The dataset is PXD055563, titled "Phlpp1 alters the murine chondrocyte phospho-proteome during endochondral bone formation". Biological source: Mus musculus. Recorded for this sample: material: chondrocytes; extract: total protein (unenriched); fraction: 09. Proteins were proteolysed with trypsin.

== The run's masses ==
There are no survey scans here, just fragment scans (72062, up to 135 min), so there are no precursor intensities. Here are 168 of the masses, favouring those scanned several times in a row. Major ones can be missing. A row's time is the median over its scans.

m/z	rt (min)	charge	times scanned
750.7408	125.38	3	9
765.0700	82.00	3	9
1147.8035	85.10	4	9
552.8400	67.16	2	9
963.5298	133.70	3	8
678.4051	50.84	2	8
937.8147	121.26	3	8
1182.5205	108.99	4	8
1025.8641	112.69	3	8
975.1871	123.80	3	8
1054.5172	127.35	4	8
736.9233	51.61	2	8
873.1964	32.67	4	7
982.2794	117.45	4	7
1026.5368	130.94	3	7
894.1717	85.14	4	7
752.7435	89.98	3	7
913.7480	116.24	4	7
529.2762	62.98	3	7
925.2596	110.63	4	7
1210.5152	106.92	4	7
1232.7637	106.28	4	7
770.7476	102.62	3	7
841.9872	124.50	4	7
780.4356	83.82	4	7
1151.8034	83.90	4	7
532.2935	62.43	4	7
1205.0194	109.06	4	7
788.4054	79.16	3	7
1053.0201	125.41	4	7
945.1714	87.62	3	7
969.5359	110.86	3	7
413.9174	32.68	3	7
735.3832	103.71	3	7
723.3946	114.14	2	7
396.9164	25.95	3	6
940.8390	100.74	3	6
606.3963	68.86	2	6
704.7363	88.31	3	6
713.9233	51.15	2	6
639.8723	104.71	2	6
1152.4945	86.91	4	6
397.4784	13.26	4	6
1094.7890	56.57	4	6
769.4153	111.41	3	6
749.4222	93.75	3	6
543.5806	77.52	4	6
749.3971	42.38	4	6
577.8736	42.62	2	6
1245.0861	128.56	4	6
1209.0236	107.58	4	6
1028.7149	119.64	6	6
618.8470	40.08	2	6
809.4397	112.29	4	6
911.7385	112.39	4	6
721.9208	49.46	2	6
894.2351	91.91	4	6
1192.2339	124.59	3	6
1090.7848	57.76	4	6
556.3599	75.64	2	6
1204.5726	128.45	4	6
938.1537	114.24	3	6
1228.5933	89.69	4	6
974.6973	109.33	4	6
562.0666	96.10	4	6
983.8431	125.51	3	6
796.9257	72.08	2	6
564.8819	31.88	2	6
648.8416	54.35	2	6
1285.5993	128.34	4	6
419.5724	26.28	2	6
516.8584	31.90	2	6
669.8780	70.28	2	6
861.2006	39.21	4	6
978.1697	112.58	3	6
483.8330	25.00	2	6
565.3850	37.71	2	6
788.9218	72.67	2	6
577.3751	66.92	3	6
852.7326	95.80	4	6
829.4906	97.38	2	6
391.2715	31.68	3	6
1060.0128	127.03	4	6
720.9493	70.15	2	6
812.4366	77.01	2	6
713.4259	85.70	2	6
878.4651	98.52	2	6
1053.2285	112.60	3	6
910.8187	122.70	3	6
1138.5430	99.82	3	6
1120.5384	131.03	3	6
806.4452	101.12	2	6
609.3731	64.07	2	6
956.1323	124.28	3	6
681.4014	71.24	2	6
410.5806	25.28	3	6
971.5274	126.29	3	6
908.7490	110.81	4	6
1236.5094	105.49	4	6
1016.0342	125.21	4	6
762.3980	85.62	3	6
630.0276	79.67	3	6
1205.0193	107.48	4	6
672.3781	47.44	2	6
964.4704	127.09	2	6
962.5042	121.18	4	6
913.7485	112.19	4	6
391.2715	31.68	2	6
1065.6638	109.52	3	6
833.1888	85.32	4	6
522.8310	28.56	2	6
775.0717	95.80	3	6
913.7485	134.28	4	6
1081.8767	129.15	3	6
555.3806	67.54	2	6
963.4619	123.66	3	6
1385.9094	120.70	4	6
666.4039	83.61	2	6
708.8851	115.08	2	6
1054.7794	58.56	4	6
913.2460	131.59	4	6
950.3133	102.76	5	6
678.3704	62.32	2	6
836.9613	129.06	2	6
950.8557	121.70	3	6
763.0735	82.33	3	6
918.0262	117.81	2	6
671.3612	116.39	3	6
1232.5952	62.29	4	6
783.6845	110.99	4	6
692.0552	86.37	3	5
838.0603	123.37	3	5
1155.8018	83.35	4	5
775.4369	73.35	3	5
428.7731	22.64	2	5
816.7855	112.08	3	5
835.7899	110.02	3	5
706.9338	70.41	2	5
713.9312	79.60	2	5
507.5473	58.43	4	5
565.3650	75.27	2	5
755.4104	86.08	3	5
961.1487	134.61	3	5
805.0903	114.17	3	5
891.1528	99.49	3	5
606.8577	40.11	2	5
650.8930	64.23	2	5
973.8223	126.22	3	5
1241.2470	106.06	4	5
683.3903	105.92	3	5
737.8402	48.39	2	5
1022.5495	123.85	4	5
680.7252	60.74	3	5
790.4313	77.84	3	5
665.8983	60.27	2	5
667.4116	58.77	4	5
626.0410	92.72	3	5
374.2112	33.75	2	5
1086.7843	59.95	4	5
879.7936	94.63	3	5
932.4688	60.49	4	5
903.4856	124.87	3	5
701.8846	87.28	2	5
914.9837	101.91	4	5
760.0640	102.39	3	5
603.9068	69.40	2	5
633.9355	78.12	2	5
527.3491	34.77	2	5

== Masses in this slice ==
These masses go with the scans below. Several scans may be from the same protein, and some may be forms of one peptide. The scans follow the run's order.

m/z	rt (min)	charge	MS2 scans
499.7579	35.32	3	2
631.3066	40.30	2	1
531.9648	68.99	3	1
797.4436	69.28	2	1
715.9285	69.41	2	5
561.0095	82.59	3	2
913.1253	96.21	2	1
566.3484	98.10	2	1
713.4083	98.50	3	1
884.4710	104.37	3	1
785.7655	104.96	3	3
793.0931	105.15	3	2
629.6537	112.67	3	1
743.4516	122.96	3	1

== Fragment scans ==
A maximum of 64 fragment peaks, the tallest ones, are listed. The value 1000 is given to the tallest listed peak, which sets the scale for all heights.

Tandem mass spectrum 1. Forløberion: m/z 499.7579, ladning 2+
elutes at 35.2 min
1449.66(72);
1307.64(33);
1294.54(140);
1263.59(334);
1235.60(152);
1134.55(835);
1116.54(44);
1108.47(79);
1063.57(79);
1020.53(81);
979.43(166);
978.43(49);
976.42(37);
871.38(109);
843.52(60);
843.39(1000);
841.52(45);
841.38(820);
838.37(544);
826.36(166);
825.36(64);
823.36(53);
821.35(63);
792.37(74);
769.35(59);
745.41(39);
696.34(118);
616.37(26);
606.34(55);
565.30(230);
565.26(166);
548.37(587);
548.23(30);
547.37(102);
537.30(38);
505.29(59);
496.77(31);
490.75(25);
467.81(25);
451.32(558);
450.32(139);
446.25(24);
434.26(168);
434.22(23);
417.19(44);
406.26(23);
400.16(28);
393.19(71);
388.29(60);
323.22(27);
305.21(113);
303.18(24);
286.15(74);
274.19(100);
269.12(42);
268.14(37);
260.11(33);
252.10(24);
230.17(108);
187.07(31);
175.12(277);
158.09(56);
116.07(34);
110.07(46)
Peptide call: unknown

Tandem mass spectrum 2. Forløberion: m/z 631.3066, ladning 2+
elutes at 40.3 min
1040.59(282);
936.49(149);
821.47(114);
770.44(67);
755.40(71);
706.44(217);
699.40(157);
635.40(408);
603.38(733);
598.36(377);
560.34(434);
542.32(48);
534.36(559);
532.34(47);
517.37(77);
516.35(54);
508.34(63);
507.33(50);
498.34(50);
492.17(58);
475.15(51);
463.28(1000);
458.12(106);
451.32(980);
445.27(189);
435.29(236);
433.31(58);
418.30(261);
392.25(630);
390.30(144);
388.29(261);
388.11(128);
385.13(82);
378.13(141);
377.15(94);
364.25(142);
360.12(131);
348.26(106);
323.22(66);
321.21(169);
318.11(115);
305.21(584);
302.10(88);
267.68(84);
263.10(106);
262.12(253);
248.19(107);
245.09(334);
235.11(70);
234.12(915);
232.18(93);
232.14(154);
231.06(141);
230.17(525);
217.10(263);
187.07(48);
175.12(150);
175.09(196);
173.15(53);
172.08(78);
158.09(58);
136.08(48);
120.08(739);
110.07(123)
Peptide call: NFDDATM(+15.99)K(+304.21) (99%)
From: Calponin-2 (Cnn2, Q08093)
Assigned peaks: 451.32 y_1 | 598.36 y_2 | 699.40 y_3 | 770.44 y_4 | 262.12 b_2 | 377.15 b_3 | 492.17 b_4 | 433.31 y_1-H2O | 534.36 y_2-CH4SO | 635.40 y_3-CH4SO | 706.44 y_4-CH4SO | 821.47 y_5-CH4SO | 936.49 y_6-CH4SO | 245.09 b_2-NH3 | 360.12 b_3-NH3 | 475.15 b_4-NH3 | 234.12 a_2 | 302.10 int DDA | 378.13 int FDD | 120.08 Imm-F | 305.21 whole tag

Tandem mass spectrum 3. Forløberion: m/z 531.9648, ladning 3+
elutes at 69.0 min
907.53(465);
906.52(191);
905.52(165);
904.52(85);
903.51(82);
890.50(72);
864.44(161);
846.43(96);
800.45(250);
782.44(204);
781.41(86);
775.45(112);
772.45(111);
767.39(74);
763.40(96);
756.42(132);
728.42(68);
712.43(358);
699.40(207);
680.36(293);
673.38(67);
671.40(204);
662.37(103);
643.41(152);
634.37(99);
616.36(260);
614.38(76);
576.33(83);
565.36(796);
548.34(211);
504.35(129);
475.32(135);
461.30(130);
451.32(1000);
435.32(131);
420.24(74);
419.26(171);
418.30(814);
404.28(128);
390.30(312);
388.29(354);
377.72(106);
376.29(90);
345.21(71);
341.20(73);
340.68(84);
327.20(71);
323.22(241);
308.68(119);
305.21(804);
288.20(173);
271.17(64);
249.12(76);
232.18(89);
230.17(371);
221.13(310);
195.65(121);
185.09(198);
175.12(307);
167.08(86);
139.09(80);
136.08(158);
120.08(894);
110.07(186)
Peptide call: (+304.21)-IDM(+15.99)TTFNK(+304.21) (99%)
From: Protein delta homolog 1 (Dlk1, Q09163)
Assigned peaks: 451.32 y_1 | 565.36 y_2 | 712.43 y_3 | 418.30 b_1 | 680.36 b_3 | 781.41 b_4 | 548.34 y_2-NH3 | 616.36 b_3-CH4SO | 763.40 b_4-H2O | 864.44 b_5-H2O | 390.30 a_1 | 120.08 Imm-F | 305.21 whole tag

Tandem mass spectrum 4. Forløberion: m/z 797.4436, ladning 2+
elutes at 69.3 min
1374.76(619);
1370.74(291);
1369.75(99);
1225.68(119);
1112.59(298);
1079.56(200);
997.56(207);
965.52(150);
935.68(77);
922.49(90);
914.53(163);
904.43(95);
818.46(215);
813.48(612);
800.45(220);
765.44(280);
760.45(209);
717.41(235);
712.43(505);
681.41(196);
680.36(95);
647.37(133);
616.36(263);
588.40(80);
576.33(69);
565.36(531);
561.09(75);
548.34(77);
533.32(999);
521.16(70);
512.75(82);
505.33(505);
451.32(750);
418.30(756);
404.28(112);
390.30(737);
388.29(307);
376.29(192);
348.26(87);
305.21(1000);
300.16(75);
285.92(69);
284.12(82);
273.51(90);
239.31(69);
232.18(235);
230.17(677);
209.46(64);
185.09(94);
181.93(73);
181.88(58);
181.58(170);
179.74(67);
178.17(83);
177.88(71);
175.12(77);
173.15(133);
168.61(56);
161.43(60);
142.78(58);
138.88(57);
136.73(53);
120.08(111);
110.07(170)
The same neutral mass as scan 3, in a different charge state and at about the same time. Recurring here: that scan's b_1, b_3, y_1, y_2 and y_3.
Peptide call: (+304.21)-IDM(+15.99)TTFNK(+304.21) (99%)
From: Protein delta homolog 1 (Dlk1, Q09163)
Assigned peaks: 451.32 y_1 | 565.36 y_2 | 712.43 y_3 | 813.48 y_4 | 914.53 y_5 | 418.30 b_1 | 533.32 b_2 | 680.36 b_3 | 548.34 y_2-NH3 | 997.56 y_6-CH4SO | 1112.59 y_7-CH4SO | 616.36 b_3-CH4SO | 717.41 b_4-CH4SO | 818.46 b_5-CH4SO | 965.52 b_6-CH4SO | 390.30 a_1 | 505.33 a_2 | 765.44 parent-CH4SO^2+ | 120.08 Imm-F | 305.21 whole tag

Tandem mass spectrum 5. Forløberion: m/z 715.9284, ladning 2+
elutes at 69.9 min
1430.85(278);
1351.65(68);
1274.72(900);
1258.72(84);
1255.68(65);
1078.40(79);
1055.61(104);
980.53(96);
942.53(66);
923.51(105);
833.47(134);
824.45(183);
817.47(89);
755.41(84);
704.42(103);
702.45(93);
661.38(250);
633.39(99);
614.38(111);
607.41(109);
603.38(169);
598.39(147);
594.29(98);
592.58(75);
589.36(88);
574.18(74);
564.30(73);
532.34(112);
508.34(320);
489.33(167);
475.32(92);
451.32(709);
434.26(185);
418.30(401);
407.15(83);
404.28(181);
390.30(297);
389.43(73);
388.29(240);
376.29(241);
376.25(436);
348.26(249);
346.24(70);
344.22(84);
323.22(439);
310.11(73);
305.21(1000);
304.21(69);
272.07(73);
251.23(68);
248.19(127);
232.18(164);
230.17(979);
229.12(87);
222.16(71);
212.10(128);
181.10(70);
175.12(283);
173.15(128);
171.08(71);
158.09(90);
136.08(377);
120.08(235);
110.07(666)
Peptide call: (+304.21)-INEYVGK(+304.21) (95%)
From: Hamartin (Tsc1, Q9EP53)
Assigned peaks: 451.32 y_1 | 508.34 y_2 | 607.41 y_3 | 418.30 b_1 | 532.34 b_2 | 661.38 b_3 | 824.45 b_4 | 923.51 b_5 | 980.53 b_6 | 390.30 a_1 | 633.39 a_3 | 1430.85 parent | 407.15 int NEY | 136.08 Imm-Y | 305.21 whole tag

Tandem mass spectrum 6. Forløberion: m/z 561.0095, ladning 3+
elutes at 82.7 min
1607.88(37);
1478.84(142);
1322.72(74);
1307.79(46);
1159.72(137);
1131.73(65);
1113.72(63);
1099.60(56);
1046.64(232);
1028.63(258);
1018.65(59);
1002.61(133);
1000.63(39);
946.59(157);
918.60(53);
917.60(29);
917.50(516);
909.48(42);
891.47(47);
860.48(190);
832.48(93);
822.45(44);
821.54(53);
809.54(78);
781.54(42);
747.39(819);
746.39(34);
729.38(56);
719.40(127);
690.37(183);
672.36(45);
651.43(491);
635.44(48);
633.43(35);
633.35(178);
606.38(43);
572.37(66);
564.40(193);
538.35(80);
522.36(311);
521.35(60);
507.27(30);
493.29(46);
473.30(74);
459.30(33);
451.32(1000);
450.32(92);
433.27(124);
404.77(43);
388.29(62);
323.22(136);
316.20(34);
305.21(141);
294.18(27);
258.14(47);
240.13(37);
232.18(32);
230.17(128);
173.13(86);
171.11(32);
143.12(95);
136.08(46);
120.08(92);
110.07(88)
Peptide call: (+304.21)-QEAGGLGISIK(+304.21) (99%)
From: Beta-2-syntrophin (Sntb2, Q61235)
Assigned peaks: 451.32 y_1 | 564.40 y_2 | 651.43 y_3 | 821.54 y_5 | 433.27 b_1 | 633.35 b_3 | 690.37 b_4 | 747.39 b_5 | 860.48 b_6 | 917.50 b_7 | 633.43 y_3-H2O | 917.60 y_6-NH3 | 459.30 y_6-NH3^2+ | 672.36 b_4-H2O | 729.38 b_5-H2O | 1099.60 b_9-H2O | 832.48 a_6 | 143.12 int GL-CO | 171.11 int GL | 240.13 int GIS-H2O | 258.14 int GIS | 305.21 whole tag

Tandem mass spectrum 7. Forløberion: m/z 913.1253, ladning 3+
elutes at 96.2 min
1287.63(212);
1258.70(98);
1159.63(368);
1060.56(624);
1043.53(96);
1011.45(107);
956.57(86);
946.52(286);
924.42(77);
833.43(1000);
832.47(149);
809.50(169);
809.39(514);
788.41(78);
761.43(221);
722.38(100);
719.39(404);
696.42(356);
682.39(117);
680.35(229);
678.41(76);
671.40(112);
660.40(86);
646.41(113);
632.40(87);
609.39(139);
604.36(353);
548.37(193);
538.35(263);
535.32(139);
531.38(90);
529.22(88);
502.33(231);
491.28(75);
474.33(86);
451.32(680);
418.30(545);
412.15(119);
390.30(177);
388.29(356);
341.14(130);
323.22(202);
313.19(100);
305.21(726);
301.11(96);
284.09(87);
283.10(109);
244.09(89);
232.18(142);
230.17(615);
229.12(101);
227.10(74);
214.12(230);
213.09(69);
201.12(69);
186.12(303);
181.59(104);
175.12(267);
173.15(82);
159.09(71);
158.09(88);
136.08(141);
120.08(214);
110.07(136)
Peptide call: (+304.21)-LLDDAM(+15.99)EADK(+304.21)SDEWFATR (99%)
From: Glyoxalase domain-containing protein 4 (Glod4, Q9CPV4)
Assigned peaks: 175.12 y_1 | 680.35 y_5 | 809.39 y_6 | 924.42 y_7 | 1011.45 y_8 | 722.38 y_9^2+ | 418.30 b_1 | 531.38 b_2 | 646.41 b_3 | 761.43 b_4 | 832.47 b_5 | 158.09 y_1-NH3 | 390.30 a_1 | 120.08 Imm-F | 159.09 Imm-W | 305.21 whole tag

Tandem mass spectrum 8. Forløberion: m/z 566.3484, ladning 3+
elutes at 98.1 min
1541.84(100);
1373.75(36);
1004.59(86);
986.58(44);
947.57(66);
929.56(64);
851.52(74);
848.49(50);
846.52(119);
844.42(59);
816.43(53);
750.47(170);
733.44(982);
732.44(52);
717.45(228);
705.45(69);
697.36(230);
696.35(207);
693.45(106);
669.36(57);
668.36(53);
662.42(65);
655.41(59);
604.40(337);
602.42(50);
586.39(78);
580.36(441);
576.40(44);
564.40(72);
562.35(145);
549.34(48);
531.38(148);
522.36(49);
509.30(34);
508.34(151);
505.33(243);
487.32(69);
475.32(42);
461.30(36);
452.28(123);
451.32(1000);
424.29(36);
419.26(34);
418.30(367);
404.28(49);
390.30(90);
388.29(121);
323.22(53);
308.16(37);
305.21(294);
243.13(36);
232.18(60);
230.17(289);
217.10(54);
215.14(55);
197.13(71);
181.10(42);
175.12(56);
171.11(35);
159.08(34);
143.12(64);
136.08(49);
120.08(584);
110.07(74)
Peptide call: (+304.21)-LSVEITGLEK(+304.21) (99%)
From: Brother of CDO (Boc, Q6AZB0)
Assigned peaks: 451.32 y_1 | 580.36 y_2 | 693.45 y_3 | 750.47 y_4 | 851.52 y_5 | 418.30 b_1 | 505.33 b_2 | 604.40 b_3 | 733.44 b_4 | 846.52 b_5 | 947.57 b_6 | 1004.59 b_7 | 562.35 y_2-H2O | 487.32 b_2-H2O | 586.39 b_3-H2O | 929.56 b_6-H2O | 986.58 b_7-H2O | 390.30 a_1 | 576.40 a_3 | 705.45 a_4 | 143.12 int GL-CO | 159.08 int TG | 171.11 int GL | 197.13 int IT-H2O | 215.14 int IT | 243.13 int EI | 305.21 whole tag

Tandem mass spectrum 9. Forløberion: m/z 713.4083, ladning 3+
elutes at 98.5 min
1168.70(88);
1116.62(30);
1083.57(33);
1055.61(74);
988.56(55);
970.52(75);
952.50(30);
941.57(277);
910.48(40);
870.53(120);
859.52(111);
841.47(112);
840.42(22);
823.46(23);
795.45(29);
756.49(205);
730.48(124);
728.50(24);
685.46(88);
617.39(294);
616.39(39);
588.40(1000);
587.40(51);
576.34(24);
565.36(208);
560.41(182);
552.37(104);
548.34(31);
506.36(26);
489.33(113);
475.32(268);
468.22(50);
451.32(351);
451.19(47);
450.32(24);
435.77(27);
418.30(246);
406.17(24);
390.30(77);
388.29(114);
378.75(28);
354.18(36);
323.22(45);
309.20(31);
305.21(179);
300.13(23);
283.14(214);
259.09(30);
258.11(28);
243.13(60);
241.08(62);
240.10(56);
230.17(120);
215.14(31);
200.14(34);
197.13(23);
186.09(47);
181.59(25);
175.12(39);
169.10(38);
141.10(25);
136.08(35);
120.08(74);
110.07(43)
Peptide call: (+304.21)-IGLPANANLEEFNK(+304.21) (99%)
From: CCA tRNA nucleotidyltransferase 1, mitochondrial (Trnt1, Q8K1J6)
Assigned peaks: 451.32 y_1 | 565.36 y_2 | 841.47 y_4 | 970.52 y_5 | 418.30 b_1 | 475.32 b_2 | 588.40 b_3 | 685.46 b_4 | 756.49 b_5 | 870.53 b_6 | 941.57 b_7 | 1055.61 b_8 | 1168.70 b_9 | 548.34 y_2-NH3 | 823.46 y_4-H2O | 952.50 y_5-H2O | 390.30 a_1 | 560.41 a_3 | 728.50 a_5 | 141.10 int PA-CO | 169.10 int PA | 186.09 int AN | 215.14 int LE-CO | 241.08 int EE-H2O | 243.13 int LE | 259.09 int EE | 283.14 int PAN | 300.13 int NAN | 354.18 int PANA | 468.22 int PANAN | 120.08 Imm-F | 305.21 whole tag

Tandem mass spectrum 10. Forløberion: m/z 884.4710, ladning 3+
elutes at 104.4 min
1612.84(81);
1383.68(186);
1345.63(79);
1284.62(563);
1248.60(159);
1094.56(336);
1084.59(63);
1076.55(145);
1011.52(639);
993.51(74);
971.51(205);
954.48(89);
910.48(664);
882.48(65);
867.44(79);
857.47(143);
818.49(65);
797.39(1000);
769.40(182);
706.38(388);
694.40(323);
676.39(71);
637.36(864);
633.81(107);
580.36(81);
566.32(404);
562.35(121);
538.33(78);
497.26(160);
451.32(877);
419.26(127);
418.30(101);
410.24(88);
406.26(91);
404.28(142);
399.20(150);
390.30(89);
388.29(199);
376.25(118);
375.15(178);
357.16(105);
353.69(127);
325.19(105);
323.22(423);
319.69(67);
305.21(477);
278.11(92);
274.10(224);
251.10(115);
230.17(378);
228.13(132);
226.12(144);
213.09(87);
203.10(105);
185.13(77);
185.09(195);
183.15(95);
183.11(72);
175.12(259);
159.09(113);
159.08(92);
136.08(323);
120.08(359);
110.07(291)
Peptide call: (+304.21)-NFAC(+57.02)LTTGDVIAINYNEK(+304.21) (99%)
From: Ubiquitin recognition factor in ER-associated degradation protein 1 (Ufd1, P70362)
Assigned peaks: 451.32 y_1 | 580.36 y_2 | 694.40 y_3 | 857.47 y_4 | 971.51 y_5 | 1084.59 y_6 | 419.26 b_1 | 566.32 b_2 | 637.36 b_3 | 797.39 b_4 | 910.48 b_5 | 1011.52 b_6 | 1284.62 b_9 | 1383.68 b_10 | 562.35 y_2-H2O | 676.39 y_3-H2O | 954.48 y_5-NH3 | 993.51 b_6-H2O | 1094.56 b_7-H2O | 538.33 a_2 | 769.40 a_4 | 882.48 a_5 | 159.08 int TG | 185.09 int TT-H2O | 185.13 int IA | 203.10 int TT | 228.13 int IN | 274.10 int TGD | 278.11 int NY | 375.15 int TTGD | 120.08 Imm-F | 136.08 Imm-Y | 305.21 whole tag

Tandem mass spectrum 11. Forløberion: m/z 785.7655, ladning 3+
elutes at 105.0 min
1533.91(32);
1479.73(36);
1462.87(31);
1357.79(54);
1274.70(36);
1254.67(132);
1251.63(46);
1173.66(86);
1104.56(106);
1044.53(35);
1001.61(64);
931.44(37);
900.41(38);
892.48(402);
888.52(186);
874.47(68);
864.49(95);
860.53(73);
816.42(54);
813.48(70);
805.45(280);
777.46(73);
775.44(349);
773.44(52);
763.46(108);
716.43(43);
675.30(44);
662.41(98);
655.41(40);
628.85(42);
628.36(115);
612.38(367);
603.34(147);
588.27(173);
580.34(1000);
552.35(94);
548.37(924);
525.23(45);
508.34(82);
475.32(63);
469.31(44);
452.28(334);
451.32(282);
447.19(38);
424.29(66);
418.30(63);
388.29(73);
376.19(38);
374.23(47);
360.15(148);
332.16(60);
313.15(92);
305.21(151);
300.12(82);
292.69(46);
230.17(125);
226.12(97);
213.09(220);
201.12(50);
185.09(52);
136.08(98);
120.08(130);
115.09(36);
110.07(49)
Peptide call: (+304.21)-FQPQSPDFLDITNPK(+304.21) (99%)
From: Ubiquitin recognition factor in ER-associated degradation protein 1 (Ufd1, P70362)
Assigned peaks: 451.32 y_1 | 548.37 y_2 | 662.41 y_3 | 763.46 y_4 | 452.28 b_1 | 580.34 b_2 | 805.45 b_4 | 892.48 b_5 | 1104.56 b_7 | 1251.63 b_8 | 1479.73 b_10 | 874.47 b_5-H2O | 424.29 a_1 | 552.35 a_2 | 777.46 a_4 | 864.49 a_5 | 185.09 int SP | 213.09 int PD | 226.12 int QP | 300.12 int SPD | 313.15 int PQS | 360.15 int PDF | 376.19 int DFL | 447.19 int SPDF | 525.23 int PQSPD | 588.27 int PDFLD | 120.08 Imm-F | 305.21 whole tag

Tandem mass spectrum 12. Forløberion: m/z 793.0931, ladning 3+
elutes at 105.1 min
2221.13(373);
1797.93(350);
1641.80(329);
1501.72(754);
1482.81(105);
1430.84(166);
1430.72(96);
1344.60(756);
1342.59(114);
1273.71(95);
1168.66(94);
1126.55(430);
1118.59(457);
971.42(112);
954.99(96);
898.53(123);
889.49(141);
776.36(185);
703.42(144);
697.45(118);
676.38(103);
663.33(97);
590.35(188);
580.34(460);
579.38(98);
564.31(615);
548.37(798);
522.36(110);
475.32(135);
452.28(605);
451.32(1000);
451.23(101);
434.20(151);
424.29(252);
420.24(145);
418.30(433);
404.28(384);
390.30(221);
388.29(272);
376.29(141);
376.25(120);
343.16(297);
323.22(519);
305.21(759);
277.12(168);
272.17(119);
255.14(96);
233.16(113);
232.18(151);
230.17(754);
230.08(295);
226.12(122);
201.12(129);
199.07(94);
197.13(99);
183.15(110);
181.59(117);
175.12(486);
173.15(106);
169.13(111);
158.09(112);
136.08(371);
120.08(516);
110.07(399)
Peptide call: (+304.21)-FQPQSPDFLDITNPK(+304.21) plus a sodium ion in place of a proton (+21.982 Da), site not determined (40%)
From: Ubiquitin recognition factor in ER-associated degradation protein 1 (Ufd1, P70362), if the peptide is right
Assigned peaks: 451.32 y_1 | 548.37 y_2 | 1273.71 y_8 | 1797.93 y_13 | 452.28 b_1 | 580.34 b_2 | 1501.72 b_10 | 954.99 y_14-NH3^2+ | 424.29 a_1 | 120.08 Imm-F | 305.21 whole tag

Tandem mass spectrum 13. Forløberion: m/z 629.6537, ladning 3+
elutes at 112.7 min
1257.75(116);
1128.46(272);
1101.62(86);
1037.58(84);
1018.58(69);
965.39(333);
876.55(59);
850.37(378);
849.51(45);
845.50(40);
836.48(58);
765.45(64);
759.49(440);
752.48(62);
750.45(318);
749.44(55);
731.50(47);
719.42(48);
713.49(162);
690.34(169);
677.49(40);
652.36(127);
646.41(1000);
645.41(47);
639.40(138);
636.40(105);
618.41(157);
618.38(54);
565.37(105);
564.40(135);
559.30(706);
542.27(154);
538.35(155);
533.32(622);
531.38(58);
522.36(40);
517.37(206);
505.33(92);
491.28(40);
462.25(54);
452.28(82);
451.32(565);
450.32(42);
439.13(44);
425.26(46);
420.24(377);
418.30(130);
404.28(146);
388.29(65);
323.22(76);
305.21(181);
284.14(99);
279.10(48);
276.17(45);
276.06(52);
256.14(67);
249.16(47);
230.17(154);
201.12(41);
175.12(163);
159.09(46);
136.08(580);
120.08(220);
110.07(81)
Peptide call: (+304.21)-DLLLYDC(+57.02)MPWTR (99%)
From: Beta-2-syntrophin (Sntb2, Q61235)
Assigned peaks: 175.12 y_1 | 276.17 y_2 | 462.25 y_3 | 559.30 y_4 | 690.34 y_5 | 850.37 y_6 | 965.39 y_7 | 1128.46 y_8 | 420.24 b_1 | 533.32 b_2 | 646.41 b_3 | 759.49 b_4 | 1037.58 b_6 | 542.27 y_4-NH3 | 505.33 a_2 | 618.41 a_3 | 731.50 a_4 | 256.14 int PW-CO | 276.06 int DC(+57.02) | 279.10 int YD | 284.14 int PW | 439.13 int YDC(+57.02) | 136.08 Imm-Y | 159.09 Imm-W | 305.21 whole tag

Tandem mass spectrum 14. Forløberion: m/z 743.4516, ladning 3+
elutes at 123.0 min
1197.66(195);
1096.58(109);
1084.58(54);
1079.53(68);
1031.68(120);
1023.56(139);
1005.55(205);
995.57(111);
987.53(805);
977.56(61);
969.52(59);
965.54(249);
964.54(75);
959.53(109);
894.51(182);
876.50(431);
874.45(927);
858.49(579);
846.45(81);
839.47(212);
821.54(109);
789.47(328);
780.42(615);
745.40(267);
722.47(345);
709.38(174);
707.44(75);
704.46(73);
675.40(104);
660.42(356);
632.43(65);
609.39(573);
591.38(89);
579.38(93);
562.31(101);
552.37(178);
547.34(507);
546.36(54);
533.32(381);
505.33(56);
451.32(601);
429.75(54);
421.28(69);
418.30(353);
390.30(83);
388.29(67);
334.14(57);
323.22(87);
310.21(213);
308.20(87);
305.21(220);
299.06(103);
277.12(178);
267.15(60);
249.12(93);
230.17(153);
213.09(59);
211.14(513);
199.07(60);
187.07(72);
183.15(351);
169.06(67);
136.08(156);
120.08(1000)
Peptide call: (+304.21)-DLPDEIPLPLVIGTK(+304.21) (98%)
From: Protein lin-9 homolog (Lin9, Q8C735)
Assigned peaks: 451.32 y_1 | 552.37 y_2 | 609.39 y_3 | 722.47 y_4 | 821.54 y_5 | 1031.68 y_7 | 533.32 b_2 | 745.40 b_4 | 874.45 b_5 | 987.53 b_6 | 1084.58 b_7 | 1197.66 b_8 | 591.38 y_3-H2O | 704.46 y_4-H2O | 969.52 b_6-H2O | 505.33 a_2 | 846.45 a_5 | 959.53 a_6 | 308.20 int PLP | 310.21 int PLV | 421.28 int IPLP | 305.21 whole tag
Another precursor seems to contribute: (+304.21)-EQFALAMYFIQQK(+304.21) (3+, m/z 742.41): 562.31 b_2 | 579.38 y_2 | 707.44 y_3 | 709.38 b_3 | 780.42 b_4 | 964.54 b_6

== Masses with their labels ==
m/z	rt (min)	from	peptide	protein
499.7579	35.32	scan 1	unassigned	-
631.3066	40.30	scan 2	NFDDATM(+15.99)K(+304.21)	Cnn2
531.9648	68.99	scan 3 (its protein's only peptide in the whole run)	(+304.21)-IDM(+15.99)TTFNK(+304.21)	Dlk1 (rests on one peptide)
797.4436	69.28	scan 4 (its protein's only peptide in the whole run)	(+304.21)-IDM(+15.99)TTFNK(+304.21)	Dlk1 (rests on one peptide)
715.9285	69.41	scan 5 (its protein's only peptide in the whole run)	(+304.21)-INEYVGK(+304.21)	Tsc1 (rests on one peptide)
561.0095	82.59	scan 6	(+304.21)-QEAGGLGISIK(+304.21)	Sntb2
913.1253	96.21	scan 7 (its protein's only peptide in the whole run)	(+304.21)-LLDDAM(+15.99)EADK(+304.21)SDEWFATR	Glod4 (rests on one peptide)
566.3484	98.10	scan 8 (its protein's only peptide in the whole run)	(+304.21)-LSVEITGLEK(+304.21)	Boc (rests on one peptide)
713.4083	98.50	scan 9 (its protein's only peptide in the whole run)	(+304.21)-IGLPANANLEEFNK(+304.21)	Trnt1 (rests on one peptide)
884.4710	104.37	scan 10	(+304.21)-NFAC(+57.02)LTTGDVIAINYNEK(+304.21)	Ufd1
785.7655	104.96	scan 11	(+304.21)-FQPQSPDFLDITNPK(+304.21)	Ufd1
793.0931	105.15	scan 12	(+304.21)-FQPQSPDFLDITNPK(+304.21), carrying a sodium ion in place of a proton (+21.982 Da) at an undetermined site (only a guess)	Ufd1, if the peptide is right
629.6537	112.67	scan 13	(+304.21)-DLLLYDC(+57.02)MPWTR	Sntb2
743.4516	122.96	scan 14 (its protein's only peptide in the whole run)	(+304.21)-DLPDEIPLPLVIGTK(+304.21)	Lin9 (rests on one peptide)

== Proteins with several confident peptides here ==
- Scans 6 and 13: 2 peptides of Beta-2-syntrophin (Sntb2, Q61235). These scans cover residues 101-111 and 336-347 of its 520 residues.
- Scans 10 and 11: 2 peptides of Ubiquitin recognition factor in ER-associated degradation protein 1 (Ufd1, P70362). These scans cover residues 125-139 and 148-165 of its 307 residues. Scan 12 may belong here too.